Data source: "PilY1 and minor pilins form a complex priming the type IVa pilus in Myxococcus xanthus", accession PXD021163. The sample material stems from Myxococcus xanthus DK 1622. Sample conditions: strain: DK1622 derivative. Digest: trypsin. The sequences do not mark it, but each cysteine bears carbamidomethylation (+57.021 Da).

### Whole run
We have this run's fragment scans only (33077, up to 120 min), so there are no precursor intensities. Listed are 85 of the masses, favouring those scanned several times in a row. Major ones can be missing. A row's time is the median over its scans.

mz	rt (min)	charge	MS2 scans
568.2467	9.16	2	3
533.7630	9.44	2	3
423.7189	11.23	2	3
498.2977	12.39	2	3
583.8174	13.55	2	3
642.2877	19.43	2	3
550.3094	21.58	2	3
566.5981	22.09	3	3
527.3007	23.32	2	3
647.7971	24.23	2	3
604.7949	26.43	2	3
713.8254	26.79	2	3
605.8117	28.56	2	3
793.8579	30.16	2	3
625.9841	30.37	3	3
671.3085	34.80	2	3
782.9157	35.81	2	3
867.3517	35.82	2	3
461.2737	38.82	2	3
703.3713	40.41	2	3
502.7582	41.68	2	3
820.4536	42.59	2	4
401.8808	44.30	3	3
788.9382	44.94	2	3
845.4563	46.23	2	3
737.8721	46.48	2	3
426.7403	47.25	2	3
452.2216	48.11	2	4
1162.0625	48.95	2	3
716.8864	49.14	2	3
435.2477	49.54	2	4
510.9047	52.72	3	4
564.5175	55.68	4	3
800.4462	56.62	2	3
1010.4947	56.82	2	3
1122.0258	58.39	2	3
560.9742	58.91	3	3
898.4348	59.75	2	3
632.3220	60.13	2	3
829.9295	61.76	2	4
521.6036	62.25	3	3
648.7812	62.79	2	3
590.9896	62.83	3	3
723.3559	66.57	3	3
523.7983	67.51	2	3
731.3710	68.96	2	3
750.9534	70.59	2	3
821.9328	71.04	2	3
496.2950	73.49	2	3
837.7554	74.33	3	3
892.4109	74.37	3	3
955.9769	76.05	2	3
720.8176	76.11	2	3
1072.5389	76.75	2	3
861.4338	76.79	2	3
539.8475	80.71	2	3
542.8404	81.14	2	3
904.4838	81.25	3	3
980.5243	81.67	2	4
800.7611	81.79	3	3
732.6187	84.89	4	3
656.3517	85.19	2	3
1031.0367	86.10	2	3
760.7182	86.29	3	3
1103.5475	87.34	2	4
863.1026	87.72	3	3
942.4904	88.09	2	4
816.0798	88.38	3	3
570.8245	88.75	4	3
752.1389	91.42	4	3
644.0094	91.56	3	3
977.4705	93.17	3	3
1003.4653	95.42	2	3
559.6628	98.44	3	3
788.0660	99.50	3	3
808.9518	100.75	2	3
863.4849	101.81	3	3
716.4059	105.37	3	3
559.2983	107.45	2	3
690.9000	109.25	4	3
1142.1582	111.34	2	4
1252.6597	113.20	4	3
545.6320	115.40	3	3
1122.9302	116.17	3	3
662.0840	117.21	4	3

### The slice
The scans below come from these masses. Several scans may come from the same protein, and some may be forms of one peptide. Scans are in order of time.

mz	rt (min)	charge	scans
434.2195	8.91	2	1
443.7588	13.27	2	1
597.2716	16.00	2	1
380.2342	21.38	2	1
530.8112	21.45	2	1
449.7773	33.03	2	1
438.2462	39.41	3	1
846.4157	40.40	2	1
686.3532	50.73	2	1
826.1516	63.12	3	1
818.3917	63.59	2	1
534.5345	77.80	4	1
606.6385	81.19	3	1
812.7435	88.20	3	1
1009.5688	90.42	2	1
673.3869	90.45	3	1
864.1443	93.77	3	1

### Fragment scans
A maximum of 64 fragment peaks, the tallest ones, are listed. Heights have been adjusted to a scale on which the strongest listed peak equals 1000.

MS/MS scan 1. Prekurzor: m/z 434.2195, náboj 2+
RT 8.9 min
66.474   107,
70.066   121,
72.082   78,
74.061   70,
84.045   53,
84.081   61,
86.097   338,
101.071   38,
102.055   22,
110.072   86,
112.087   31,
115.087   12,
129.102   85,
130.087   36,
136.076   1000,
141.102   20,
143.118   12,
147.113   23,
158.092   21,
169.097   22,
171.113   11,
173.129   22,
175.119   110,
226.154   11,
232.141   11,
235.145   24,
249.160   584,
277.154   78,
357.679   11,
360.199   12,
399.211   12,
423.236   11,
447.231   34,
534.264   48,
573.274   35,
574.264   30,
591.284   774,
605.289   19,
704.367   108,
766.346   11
Annotation: Imm-Q-NH3 at 84.045, Imm-L/I at 86.097, Imm-Q at 101.071, Imm-R-NH3 at 112.087, Imm-Y at 136.076, internal LG-CO at 143.118, y1-NH3 at 158.092, internal LG at 171.113, y1 at 175.119, a2 at 249.160, b2 at 277.154, y3 at 360.199, y4 at 447.231, y5 at 534.264, y6-H2O at 573.274, y6 at 591.284, y7 at 704.367
Shortlist:
1. YLGSSGQR (99%)
From: Elongation factor 4 (lepA, Q1D6M1)

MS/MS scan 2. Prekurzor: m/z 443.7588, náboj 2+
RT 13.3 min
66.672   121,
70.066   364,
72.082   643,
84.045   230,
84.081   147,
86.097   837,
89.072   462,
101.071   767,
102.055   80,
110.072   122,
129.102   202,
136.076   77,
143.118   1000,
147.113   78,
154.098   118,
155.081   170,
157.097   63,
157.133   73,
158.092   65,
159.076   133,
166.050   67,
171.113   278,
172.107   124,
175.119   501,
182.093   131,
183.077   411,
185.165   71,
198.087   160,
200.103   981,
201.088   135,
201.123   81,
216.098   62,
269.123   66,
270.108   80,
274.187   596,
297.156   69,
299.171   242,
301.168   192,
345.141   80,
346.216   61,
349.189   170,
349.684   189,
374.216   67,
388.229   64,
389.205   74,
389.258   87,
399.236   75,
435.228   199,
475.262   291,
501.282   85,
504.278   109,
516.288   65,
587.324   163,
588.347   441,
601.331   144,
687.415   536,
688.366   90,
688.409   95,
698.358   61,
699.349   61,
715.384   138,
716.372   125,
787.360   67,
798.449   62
Annotation: Imm-V at 72.082, Imm-Q-NH3 at 84.045, Imm-L/I at 86.097, Imm-Q at 101.071, y1-NH3 at 158.092, a2 at 172.107, y1 at 175.119, b2-H2O at 182.093, b2-NH3 at 183.077, b2 at 200.103, b3 at 299.171, y3 at 374.216, y7-H2O^2+ at 399.236, y4 at 475.262, y5 at 588.347, y6 at 687.415, y7-NH3 at 798.449
Shortlist:
1. AQVITAQR (99%)
From: Glycosyl transferase, group 1 family protein (MXAN_4614, Q1D3J1)
Probably mixed in: GLQAQNVR (2+), giving b2 at 171.113, y2 at 274.187, y3 at 388.229, y4 at 516.288, y5 at 587.324, y6 at 715.384

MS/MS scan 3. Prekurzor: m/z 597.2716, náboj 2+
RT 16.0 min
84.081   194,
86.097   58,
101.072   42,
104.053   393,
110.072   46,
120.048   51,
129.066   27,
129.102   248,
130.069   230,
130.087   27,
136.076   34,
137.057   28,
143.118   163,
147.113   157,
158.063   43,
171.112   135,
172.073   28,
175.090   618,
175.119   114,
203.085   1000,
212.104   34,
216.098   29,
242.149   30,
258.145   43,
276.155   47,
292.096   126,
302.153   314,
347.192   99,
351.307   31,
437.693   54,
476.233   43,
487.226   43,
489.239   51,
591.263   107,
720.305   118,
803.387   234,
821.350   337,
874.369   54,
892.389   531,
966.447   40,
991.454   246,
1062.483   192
Annotation: Imm-K-NH3 at 84.081, Imm-M at 104.053, y1-H2O at 129.102, y1-NH3 at 130.087, internal AV-CO at 143.118, y1 at 147.113, internal AV at 171.112, a2 at 175.090, b2 at 203.085, internal AVA at 242.149, y2-H2O at 258.145, y2 at 276.155, b3 at 302.153, y3 at 347.192, y8-H2O^2+ at 437.693, y4 at 476.233, y9-H2O^2+ at 487.226, y5 at 591.263, y6 at 720.305, y7 at 821.350, y8 at 892.389, y9 at 991.454
Shortlist:
1. MAVATEDEAEK (99%)
From: CRISPR-associated protein, Csd3 family (csd3, Q1CWU3)

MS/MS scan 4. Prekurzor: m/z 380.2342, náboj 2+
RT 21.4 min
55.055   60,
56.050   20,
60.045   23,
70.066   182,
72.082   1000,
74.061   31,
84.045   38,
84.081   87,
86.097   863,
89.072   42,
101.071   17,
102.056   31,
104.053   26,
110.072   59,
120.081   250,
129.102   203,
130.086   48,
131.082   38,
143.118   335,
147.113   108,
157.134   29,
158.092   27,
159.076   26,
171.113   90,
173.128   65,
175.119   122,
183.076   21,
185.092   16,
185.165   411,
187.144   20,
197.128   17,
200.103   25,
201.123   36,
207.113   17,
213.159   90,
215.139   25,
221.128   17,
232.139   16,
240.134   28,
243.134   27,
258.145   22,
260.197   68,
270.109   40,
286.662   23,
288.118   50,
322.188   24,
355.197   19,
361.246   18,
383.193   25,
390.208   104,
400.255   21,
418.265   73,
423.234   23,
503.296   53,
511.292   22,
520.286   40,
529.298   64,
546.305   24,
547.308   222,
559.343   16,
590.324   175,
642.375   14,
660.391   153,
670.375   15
Annotation: Imm-V at 72.082, Imm-T at 74.061, Imm-E-H2O at 84.045, Imm-K-NH3 at 84.081, Imm-L/I at 86.097, Imm-E at 102.056, y1-H2O at 129.102, y1-NH3 at 130.086, internal GT-CO at 131.082, y1 at 147.113, internal GT at 159.076, a2 at 185.165, internal TL-CO at 187.144, internal TL-H2O at 197.128, y4-NH3^2+ at 201.123, b2 at 213.159, internal TL at 215.139, internal LE at 243.134, y2 at 260.197, internal EGT-H2O at 270.109, internal EGT at 288.118, y6-NH3^2+ at 322.188, y3 at 361.246, y4-H2O at 400.255, y4 at 418.265, y5-H2O at 529.298, y5 at 547.308, y6-H2O at 642.375, y6 at 660.391
Shortlist:
1. VLEGTLK (99%)
From: Elongation factor 4 (lepA, Q1D6M1)
Probably mixed in: GLSLSQR (2+), giving b2 at 171.113, y1 at 175.119, b3 at 258.145, y3 at 390.208, y4 at 503.296, y5 at 590.324

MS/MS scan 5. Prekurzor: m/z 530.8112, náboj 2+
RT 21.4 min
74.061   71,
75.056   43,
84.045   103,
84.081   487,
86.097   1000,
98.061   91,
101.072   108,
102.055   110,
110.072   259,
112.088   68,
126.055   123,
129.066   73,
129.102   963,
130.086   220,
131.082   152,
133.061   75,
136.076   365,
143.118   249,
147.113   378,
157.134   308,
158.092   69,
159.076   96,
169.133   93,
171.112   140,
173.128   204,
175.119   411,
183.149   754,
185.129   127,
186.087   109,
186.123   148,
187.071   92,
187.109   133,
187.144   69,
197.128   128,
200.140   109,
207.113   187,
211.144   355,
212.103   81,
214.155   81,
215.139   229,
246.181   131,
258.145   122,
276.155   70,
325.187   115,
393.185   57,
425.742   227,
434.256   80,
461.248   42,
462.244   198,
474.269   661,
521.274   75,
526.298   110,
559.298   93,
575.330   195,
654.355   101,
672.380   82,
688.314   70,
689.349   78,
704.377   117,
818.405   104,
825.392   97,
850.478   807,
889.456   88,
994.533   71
Annotation: Imm-E-H2O at 84.045, Imm-K-NH3 at 84.081, Imm-L/I at 86.097, Imm-Q at 101.072, Imm-E at 102.055, Imm-H at 110.072, y1-H2O at 129.102, y1-NH3 at 130.086, y1 at 147.113, internal PV-CO at 169.133, a2 at 183.149, internal PV at 197.128, b2 at 211.144, y2-H2O at 258.145, y2 at 276.155, internal PVQ at 325.187, y7^2+ at 425.742, internal PVQH at 462.244, y8^2+ at 474.269, y4 at 526.298, internal PPVQH at 559.298, internal PVQHI at 575.330, y5 at 654.355, b6 at 672.380, internal PVQHIE at 704.377, y7 at 850.478
Shortlist:
1. LPPVQHIEK (99%)
From: Elongation factor 4 (lepA, Q1D6M1)

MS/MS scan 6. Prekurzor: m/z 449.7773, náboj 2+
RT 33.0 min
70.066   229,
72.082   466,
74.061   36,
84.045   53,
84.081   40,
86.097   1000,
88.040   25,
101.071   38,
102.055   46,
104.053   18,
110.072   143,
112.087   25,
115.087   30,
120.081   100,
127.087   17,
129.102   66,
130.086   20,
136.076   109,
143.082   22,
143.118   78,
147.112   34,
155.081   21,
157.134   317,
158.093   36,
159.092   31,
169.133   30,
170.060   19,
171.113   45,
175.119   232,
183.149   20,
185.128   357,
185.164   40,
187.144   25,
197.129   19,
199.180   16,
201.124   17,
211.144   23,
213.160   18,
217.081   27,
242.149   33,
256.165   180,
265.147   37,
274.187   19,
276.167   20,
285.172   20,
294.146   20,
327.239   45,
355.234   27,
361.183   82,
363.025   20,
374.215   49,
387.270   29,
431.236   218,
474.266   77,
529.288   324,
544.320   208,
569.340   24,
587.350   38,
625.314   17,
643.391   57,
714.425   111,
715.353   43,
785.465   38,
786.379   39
Annotation: Imm-V at 72.082, Imm-L/I at 86.097, Imm-R-NH3 at 112.087, internal AA-CO at 115.087, internal AA at 143.082, internal AV-CO at 143.118, a2 at 157.134, y1-NH3 at 158.093, internal AV at 171.113, y1 at 175.119, b2 at 185.128, internal VL-CO at 185.164, internal VL at 213.160, internal AAV at 242.149, b3 at 256.165, a4 at 327.239, b4 at 355.234, y4 at 374.215, y5 at 431.236, y6 at 544.320, y7 at 643.391, y8 at 714.425, y9 at 785.465
Shortlist:
1. LAAVLGGAAR (99%)
From: DNA-binding protein (MXAN_7369, Q1CVU7)

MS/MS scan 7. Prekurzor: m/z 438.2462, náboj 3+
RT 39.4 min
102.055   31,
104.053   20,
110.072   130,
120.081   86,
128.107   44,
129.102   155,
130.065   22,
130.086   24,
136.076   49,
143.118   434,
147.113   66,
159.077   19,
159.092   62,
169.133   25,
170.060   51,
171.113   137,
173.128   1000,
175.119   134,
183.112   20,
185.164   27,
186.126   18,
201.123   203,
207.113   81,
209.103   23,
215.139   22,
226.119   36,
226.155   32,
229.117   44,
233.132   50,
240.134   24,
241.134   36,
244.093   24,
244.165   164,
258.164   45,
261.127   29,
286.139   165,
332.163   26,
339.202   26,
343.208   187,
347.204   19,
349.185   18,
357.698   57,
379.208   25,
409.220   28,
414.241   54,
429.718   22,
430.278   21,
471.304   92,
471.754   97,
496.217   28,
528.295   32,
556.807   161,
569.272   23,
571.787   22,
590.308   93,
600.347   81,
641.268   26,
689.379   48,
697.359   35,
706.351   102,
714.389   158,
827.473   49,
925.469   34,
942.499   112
Annotation: Imm-E at 102.055, internal LG-CO at 143.118, internal LG at 171.113, a2 at 173.128, y1 at 175.119, b2-H2O at 183.112, b2 at 201.123, internal KP at 226.155, internal ID at 229.117, b3-H2O at 240.134, internal NE at 244.093, internal GID at 286.139, y3 at 343.208, y6-NH3^2+ at 349.185, y6^2+ at 357.698, y7^2+ at 414.241, y4 at 471.304, y8^2+ at 471.754, y9^2+ at 528.295, y10^2+ at 556.807, y5 at 600.347, y6-NH3 at 697.359, y6 at 714.389, y7 at 827.473, y8-NH3 at 925.469, y8 at 942.499
Shortlist:
1. SLGIDLNEKPAR (99%)
From: CRISPR-associated protein, Csd3 family (csd3, Q1CWU3)

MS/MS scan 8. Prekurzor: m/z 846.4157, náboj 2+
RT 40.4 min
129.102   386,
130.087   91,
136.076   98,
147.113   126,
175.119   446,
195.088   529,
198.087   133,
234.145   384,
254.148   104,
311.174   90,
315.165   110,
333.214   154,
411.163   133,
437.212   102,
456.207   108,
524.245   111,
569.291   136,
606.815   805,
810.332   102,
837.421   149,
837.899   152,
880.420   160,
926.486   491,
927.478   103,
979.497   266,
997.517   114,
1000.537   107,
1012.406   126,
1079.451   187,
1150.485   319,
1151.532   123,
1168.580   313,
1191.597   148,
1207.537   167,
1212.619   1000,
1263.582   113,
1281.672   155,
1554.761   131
Annotation: y1 at 175.119, b2 at 195.088, b4 at 411.163, y3 at 437.212, b5 at 524.245, p-H2O^2+ at 837.421, p-NH3^2+ at 837.899, y8 at 926.486, y9-H2O at 979.497, y9 at 997.517, y11 at 1168.580, y12 at 1281.672, y15 at 1554.761
Shortlist:
1. HGSELGNAPAHALFDR (99%)
From: CRISPR-associated protein, Csd3 family (csd3, Q1CWU3)

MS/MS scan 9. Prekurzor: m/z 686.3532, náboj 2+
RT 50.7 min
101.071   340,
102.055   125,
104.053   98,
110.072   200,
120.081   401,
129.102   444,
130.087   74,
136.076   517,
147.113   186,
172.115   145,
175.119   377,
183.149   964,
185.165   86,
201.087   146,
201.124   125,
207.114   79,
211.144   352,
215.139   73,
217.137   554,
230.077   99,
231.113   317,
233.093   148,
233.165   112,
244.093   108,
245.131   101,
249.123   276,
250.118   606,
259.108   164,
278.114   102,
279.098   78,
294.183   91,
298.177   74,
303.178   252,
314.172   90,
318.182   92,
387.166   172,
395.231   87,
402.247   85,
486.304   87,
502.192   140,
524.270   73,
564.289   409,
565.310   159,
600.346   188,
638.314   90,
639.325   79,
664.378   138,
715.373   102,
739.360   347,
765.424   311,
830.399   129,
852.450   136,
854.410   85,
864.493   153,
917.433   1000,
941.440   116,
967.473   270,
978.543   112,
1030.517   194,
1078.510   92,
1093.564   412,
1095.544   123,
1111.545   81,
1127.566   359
Annotation: Imm-M at 104.053, y1 at 175.119, a2 at 217.137, b2 at 245.131, internal PIS at 298.177, y4 at 486.304, y10^2+ at 564.289, y5 at 600.346, y6 at 715.373, y7 at 830.399, y8 at 917.433, y9 at 1030.517, y10 at 1127.566
Shortlist:
1. MIPISDDNPTLR (99%)
From: Peptidase, S54 (Rhomboid) family (MXAN_0661, Q1DEJ4)

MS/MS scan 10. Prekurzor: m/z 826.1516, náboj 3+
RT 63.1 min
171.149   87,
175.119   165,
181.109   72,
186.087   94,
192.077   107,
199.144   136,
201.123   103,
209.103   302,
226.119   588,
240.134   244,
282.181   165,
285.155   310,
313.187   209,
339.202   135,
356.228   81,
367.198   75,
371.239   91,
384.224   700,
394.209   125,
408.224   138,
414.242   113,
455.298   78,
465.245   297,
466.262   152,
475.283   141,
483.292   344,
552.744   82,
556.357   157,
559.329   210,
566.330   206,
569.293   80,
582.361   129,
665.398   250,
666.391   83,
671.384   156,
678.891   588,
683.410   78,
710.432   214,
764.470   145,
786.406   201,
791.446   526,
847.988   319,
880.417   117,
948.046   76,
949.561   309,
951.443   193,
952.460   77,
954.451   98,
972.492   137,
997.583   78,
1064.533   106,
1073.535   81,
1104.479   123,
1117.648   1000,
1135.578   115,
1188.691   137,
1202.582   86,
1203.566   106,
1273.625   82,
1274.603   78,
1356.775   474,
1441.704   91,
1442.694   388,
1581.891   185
Annotation: a2 at 171.149, y1 at 175.119, internal NA at 186.087, b2 at 199.144, internal VT at 201.123, internal PQ at 226.119, internal PAA at 240.134, internal VNA at 285.155, b3 at 313.187, internal LPQ at 339.202, a4 at 356.228, b4-NH3 at 367.198, b4 at 384.224, internal PQPA at 394.209, internal PAAPA at 408.224, y4 at 414.242, a5 at 455.298, internal PQPAA at 465.245, b5-NH3 at 466.262, y10^2+ at 475.283, b5 at 483.292, y12^2+ at 559.329, b6 at 582.361, b7-H2O at 665.398, y15^2+ at 678.891, b7 at 683.410, y7 at 710.432, b8-H2O at 764.470, y17^2+ at 791.446, y18^2+ at 847.988, y20^2+ at 948.046, y10 at 949.561, y21^2+ at 997.583, y12 at 1117.648, y13 at 1188.691, y15 at 1356.775, y17 at 1581.891
Shortlist:
1. VVNAVVTVLPQPAAPAPAAPAKPAAR (99%)
From: DNA-binding protein (MXAN_7369, Q1CVU7)

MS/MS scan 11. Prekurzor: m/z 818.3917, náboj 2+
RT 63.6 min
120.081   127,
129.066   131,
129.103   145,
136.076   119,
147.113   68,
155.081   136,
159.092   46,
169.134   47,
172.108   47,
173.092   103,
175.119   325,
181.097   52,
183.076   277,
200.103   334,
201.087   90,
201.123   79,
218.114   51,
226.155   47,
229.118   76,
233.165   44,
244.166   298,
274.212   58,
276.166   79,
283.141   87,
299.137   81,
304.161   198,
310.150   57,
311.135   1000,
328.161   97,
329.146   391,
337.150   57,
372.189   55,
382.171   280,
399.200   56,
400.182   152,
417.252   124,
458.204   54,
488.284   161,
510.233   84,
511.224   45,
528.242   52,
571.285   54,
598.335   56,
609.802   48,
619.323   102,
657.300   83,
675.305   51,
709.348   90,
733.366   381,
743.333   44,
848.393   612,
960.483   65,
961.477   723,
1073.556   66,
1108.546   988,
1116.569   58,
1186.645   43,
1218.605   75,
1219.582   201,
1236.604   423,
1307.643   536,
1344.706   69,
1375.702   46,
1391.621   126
Annotation: Imm-F at 120.081, internal AQ-CO at 172.108, a2 at 173.092, y1 at 175.119, b2-H2O at 183.076, internal AQ at 200.103, b2 at 201.087, internal LD-CO at 201.123, internal LD at 229.118, y2 at 304.161, b3-H2O at 311.135, internal QAQ at 328.161, b3 at 329.146, a4 at 372.189, b4-H2O at 382.171, internal AQAQ at 399.200, b4 at 400.182, y4 at 488.284, b5-H2O at 510.233, b5 at 528.242, y10-H2O^2+ at 609.802, y5 at 619.323, b6-H2O at 657.300, b6 at 675.305, y12-H2O^2+ at 709.348, y6 at 733.366, y7 at 848.393, y8 at 961.477, y9 at 1108.546, y10-NH3 at 1219.582, y10 at 1236.604, y11 at 1307.643
Shortlist:
1. EAQAQFLDNMAIER (99%)
From: Elongation factor 4 (lepA, Q1D6M1)

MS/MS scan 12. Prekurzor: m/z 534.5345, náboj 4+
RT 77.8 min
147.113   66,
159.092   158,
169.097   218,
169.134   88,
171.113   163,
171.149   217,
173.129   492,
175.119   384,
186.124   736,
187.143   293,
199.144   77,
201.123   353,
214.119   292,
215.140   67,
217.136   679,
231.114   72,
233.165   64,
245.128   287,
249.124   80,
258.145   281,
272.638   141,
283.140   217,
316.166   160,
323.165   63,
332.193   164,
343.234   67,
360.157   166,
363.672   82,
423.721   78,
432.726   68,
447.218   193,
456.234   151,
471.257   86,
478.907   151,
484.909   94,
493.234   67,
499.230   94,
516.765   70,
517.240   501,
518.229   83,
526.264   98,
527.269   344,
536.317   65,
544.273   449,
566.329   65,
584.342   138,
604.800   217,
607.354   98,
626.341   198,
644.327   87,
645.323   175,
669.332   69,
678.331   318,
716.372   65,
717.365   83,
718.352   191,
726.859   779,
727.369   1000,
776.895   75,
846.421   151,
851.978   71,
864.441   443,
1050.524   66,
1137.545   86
Annotation: Imm-W at 159.092, internal IG at 171.113, internal SI-CO at 173.129, y1 at 175.119, a2 at 186.124, internal SI at 201.123, b2 at 214.119, internal PF-CO at 217.136, internal PF at 245.128, internal SIG at 258.145, b3-H2O at 283.140, internal PFA at 316.166, y8-H2O^2+ at 423.721, y8^2+ at 432.726, y4 at 456.234, b5 at 471.257, y13^3+ at 484.909, y9-H2O^2+ at 516.765, y5 at 527.269, b6-H2O at 566.329, b6 at 584.342, y11^2+ at 604.800, y6 at 626.341, y12-H2O^2+ at 669.332, y12^2+ at 678.331, y13-NH3^2+ at 718.352, y13^2+ at 726.859, y8-H2O at 846.421, y8 at 864.441, y9 at 1050.524, y10 at 1137.545
Shortlist:
1. NVSIGLVPFASWHTVASHGR (99%)
From: Lipoprotein (MXAN_4344, Q1D4A6)

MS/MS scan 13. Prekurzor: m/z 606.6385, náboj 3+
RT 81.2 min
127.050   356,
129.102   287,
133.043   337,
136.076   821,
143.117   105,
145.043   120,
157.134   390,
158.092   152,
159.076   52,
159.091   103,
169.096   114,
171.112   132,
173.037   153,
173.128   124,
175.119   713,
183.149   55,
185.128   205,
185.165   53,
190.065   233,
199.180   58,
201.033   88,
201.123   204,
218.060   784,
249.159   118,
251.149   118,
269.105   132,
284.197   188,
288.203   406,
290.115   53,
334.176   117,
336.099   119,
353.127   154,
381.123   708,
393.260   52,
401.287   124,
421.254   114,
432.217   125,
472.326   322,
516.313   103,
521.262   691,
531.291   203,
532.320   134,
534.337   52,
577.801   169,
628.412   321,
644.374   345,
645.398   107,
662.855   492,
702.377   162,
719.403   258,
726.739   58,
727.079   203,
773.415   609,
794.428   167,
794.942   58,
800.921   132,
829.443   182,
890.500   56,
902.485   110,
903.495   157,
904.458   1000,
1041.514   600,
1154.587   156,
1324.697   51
Annotation: a1 at 133.043, Imm-Y at 136.076, internal LG-CO at 143.117, y1-NH3 at 158.092, internal LG at 171.112, y1 at 175.119, a2 at 190.065, b2 at 218.060, internal LH at 251.149, internal HM at 269.105, internal LGL at 284.197, internal GYL at 334.176, a3 at 353.127, b3 at 381.123, internal GLLH at 421.254, y3 at 432.217, y8^2+ at 521.262, y4 at 531.291, y9^2+ at 577.801, y5 at 644.374, y11^2+ at 662.855, y12^2+ at 719.403, y6 at 773.415, y13^2+ at 800.921, y14^2+ at 829.443, y7 at 904.458, y8 at 1041.514, y9 at 1154.587, y11 at 1324.697
Shortlist:
1. CGYLGLLHMEIVQER (99%)
From: Elongation factor 4 (lepA, Q1D6M1)

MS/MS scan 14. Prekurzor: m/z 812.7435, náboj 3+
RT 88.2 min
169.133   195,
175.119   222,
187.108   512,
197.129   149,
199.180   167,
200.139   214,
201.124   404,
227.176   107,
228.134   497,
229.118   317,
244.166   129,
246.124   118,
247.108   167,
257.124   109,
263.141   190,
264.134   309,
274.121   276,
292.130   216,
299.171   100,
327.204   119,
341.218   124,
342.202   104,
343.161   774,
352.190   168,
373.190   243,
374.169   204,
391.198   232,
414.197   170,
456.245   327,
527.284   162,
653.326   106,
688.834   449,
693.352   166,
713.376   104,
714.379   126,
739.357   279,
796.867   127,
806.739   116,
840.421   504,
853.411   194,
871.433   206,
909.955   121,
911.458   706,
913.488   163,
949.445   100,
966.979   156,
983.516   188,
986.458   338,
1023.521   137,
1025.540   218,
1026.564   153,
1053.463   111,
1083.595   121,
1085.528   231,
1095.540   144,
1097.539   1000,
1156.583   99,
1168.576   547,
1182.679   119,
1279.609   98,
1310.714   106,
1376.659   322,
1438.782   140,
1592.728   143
Annotation: y1 at 175.119, a2 at 264.134, b2-H2O at 274.121, b2 at 292.130, internal VLN at 327.204, internal LNL at 341.218, internal LID at 342.202, b3-H2O at 373.190, b3-NH3 at 374.169, b3 at 391.198, y5 at 653.326, y12^2+ at 688.834, b6-NH3 at 714.379, y13^2+ at 739.357, y14^2+ at 796.867, p-H2O^3+ at 806.739, y15^2+ at 853.411, y7 at 871.433, y16^2+ at 909.955, y17^2+ at 966.979, y8 at 986.458, y18^2+ at 1023.521, y9 at 1085.528, y11 at 1279.609, y12 at 1376.659, y14 at 1592.728
Shortlist:
1. QYVLNLIDTPGHVDFAYEVSR (99%)
From: Elongation factor 4 (lepA, Q1D6M1)
Probably mixed in: DINLAWAFTTQSTR (2+), giving b2 at 229.118, b3 at 343.161, b4 at 456.245, b5 at 527.284, y6 at 693.352, y7 at 840.421, y8 at 911.458, y9 at 1097.539, y10 at 1168.576

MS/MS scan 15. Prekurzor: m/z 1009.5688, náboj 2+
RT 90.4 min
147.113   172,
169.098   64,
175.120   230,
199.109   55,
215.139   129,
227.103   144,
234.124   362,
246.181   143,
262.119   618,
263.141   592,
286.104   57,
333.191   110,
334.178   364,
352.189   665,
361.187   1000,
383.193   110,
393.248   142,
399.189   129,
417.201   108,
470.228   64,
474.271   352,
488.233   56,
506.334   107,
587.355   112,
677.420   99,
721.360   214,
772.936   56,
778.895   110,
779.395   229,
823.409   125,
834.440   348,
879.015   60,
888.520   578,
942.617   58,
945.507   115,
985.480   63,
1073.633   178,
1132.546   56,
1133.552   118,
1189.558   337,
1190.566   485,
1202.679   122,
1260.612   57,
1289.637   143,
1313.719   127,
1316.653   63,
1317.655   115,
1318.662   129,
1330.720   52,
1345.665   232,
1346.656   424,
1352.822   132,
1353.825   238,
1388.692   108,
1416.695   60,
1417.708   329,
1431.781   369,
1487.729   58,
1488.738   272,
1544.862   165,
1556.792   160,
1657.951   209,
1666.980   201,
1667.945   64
Annotation: y1 at 147.113, internal LT at 215.139, a2 at 234.124, y2 at 246.181, b2 at 262.119, a3 at 333.191, b3 at 361.187, internal PGLD at 383.193, y3 at 393.248, b4 at 474.271, y4 at 506.334, b5 at 587.355, y14^2+ at 772.936, y16^2+ at 879.015, y8 at 888.520, b8 at 945.507, y10 at 1073.633, y11 at 1202.679, y12-NH3 at 1313.719, y13 at 1431.781, y14 at 1544.862, y15 at 1657.951
Shortlist:
1. NFVLLTQEGKPGLDIFVK (99%)
From: CRISPR-associated protein, Csd3 family (csd3, Q1CWU3)

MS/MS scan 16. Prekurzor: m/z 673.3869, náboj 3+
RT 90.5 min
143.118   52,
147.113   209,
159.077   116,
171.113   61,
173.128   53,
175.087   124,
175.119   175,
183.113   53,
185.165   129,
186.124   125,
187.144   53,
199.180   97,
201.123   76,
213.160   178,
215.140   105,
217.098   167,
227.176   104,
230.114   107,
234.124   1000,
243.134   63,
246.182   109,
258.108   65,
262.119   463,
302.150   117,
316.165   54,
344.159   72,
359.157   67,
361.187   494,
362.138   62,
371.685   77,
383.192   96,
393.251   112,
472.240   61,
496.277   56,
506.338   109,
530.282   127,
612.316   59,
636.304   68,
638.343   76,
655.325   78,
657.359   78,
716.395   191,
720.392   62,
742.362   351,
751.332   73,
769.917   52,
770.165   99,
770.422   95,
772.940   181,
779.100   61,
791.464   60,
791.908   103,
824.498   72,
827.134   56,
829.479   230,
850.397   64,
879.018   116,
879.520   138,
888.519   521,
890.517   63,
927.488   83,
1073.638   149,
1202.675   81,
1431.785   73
Same neutral mass as scan 15, at another charge and at about the same time. The peaks in common include scan 15's y3, y4, y8, y10, y11, y13, y14^2+ and y16^2+.
Annotation: internal GL-CO at 143.118, y1 at 147.113, internal GL at 171.113, internal VL-CO at 185.165, internal GK at 186.124, internal LT-CO at 187.144, internal LL-CO at 199.180, internal VL at 213.160, internal LT at 215.140, internal LL at 227.176, internal TQ at 230.114, a2 at 234.124, y2 at 246.182, internal QE at 258.108, b2 at 262.119, b3-NH3 at 344.159, internal TQE at 359.157, b3 at 361.187, internal PGLD at 383.192, y3 at 393.251, internal LTQE at 472.240, internal PGLDI at 496.277, y4 at 506.338, y12-NH3^2+ at 657.359, y13^2+ at 716.395, y14^2+ at 772.940, y7 at 791.464, y15^2+ at 829.479, y16^2+ at 879.018, y16^2+ isotope at 879.520, y8 at 888.519, b8-H2O at 927.488, y10 at 1073.638, y11 at 1202.675, y13 at 1431.785
Shortlist:
1. NFVLLTQEGKPGLDIFVK (90%)
From: CRISPR-associated protein, Csd3 family (csd3, Q1CWU3)

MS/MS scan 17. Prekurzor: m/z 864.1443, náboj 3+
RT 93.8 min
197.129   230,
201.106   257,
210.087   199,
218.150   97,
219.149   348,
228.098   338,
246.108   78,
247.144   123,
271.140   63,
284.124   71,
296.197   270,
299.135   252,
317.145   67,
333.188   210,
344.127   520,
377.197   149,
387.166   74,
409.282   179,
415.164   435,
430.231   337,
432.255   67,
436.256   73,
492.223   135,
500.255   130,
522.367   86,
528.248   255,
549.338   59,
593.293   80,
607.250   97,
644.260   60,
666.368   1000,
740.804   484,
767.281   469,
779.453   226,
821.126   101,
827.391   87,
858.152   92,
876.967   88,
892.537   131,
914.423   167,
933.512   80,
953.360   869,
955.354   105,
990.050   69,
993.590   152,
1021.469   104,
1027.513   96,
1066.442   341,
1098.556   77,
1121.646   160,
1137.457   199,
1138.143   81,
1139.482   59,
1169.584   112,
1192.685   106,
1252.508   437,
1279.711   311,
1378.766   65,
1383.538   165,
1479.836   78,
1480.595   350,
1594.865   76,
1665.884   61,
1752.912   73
Annotation: b3-H2O at 228.098, b3 at 246.108, internal PVV at 296.197, b4-H2O at 299.135, b4 at 317.145, y3 at 333.188, internal PVVL at 409.282, y4 at 432.255, internal PVVLL at 522.367, y6 at 666.368, y7 at 779.453, p-H2O^3+ at 858.152, y17^2+ at 876.967, y8 at 892.537, y18^2+ at 933.512, y19^2+ at 990.050, y9 at 993.590, y10 at 1121.646, y11 at 1192.685, y12 at 1279.711, y13 at 1378.766, y14 at 1479.836, y15 at 1594.865, y16 at 1665.884, y17 at 1752.912
Shortlist:
1. ASSAPVVLLSADTVSAQTLLPHVSAR (99%)
From: Glycosyl transferase, group 1 family protein (MXAN_4614, Q1D3J1)

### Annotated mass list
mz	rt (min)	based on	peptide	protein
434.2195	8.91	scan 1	YLGSSGQR	lepA
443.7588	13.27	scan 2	AQVITAQR	Glycosyl transferase, group 1 family protein (Q1D3J1)
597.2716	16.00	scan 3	MAVATEDEAEK	csd3
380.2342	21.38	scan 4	VLEGTLK	lepA
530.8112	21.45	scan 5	LPPVQHIEK	lepA
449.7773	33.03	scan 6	LAAVLGGAAR	DNA-binding protein (Q1CVU7)
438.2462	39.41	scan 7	SLGIDLNEKPAR	csd3
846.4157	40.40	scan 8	HGSELGNAPAHALFDR	csd3
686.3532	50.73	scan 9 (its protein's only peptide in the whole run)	MIPISDDNPTLR	Peptidase, S54 (Rhomboid) family (Q1DEJ4) (rests on one peptide)
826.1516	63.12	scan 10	VVNAVVTVLPQPAAPAPAAPAKPAAR	DNA-binding protein (Q1CVU7)
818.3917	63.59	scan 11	EAQAQFLDNMAIER	lepA
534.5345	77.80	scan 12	NVSIGLVPFASWHTVASHGR	Lipoprotein (Q1D4A6)
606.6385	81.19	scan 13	CGYLGLLHMEIVQER	lepA
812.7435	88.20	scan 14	QYVLNLIDTPGHVDFAYEVSR	lepA
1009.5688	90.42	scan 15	NFVLLTQEGKPGLDIFVK	csd3
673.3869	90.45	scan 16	NFVLLTQEGKPGLDIFVK	csd3
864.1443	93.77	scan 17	ASSAPVVLLSADTVSAQTLLPHVSAR	Glycosyl transferase, group 1 family protein (Q1D3J1)

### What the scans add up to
- Scans 1, 4, 5, 11, 13 and 14: 6 peptides of Elongation factor 4 (lepA, Q1D6M1). These scans cover residues 39-52, 74-94, 216-222, 344-358, 394-402 and 438-445 of its 603 residues.
- Scans 2 and 17: 2 peptides of Glycosyl transferase, group 1 family protein (MXAN_4614, Q1D3J1). These scans cover residues 336-343 and 467-492 of its 546 residues.
- Scans 3, 7, 8, 15 and 16: 4 peptides of CRISPR-associated protein, Csd3 family (csd3, Q1CWU3). These scans cover residues 53-70, 85-96, 169-179 and 251-266 of its 304 residues.
- Scans 6 and 10: 2 peptides of DNA-binding protein (MXAN_7369, Q1CVU7). These scans cover residues 15-24 and 122-147 of its 156 residues.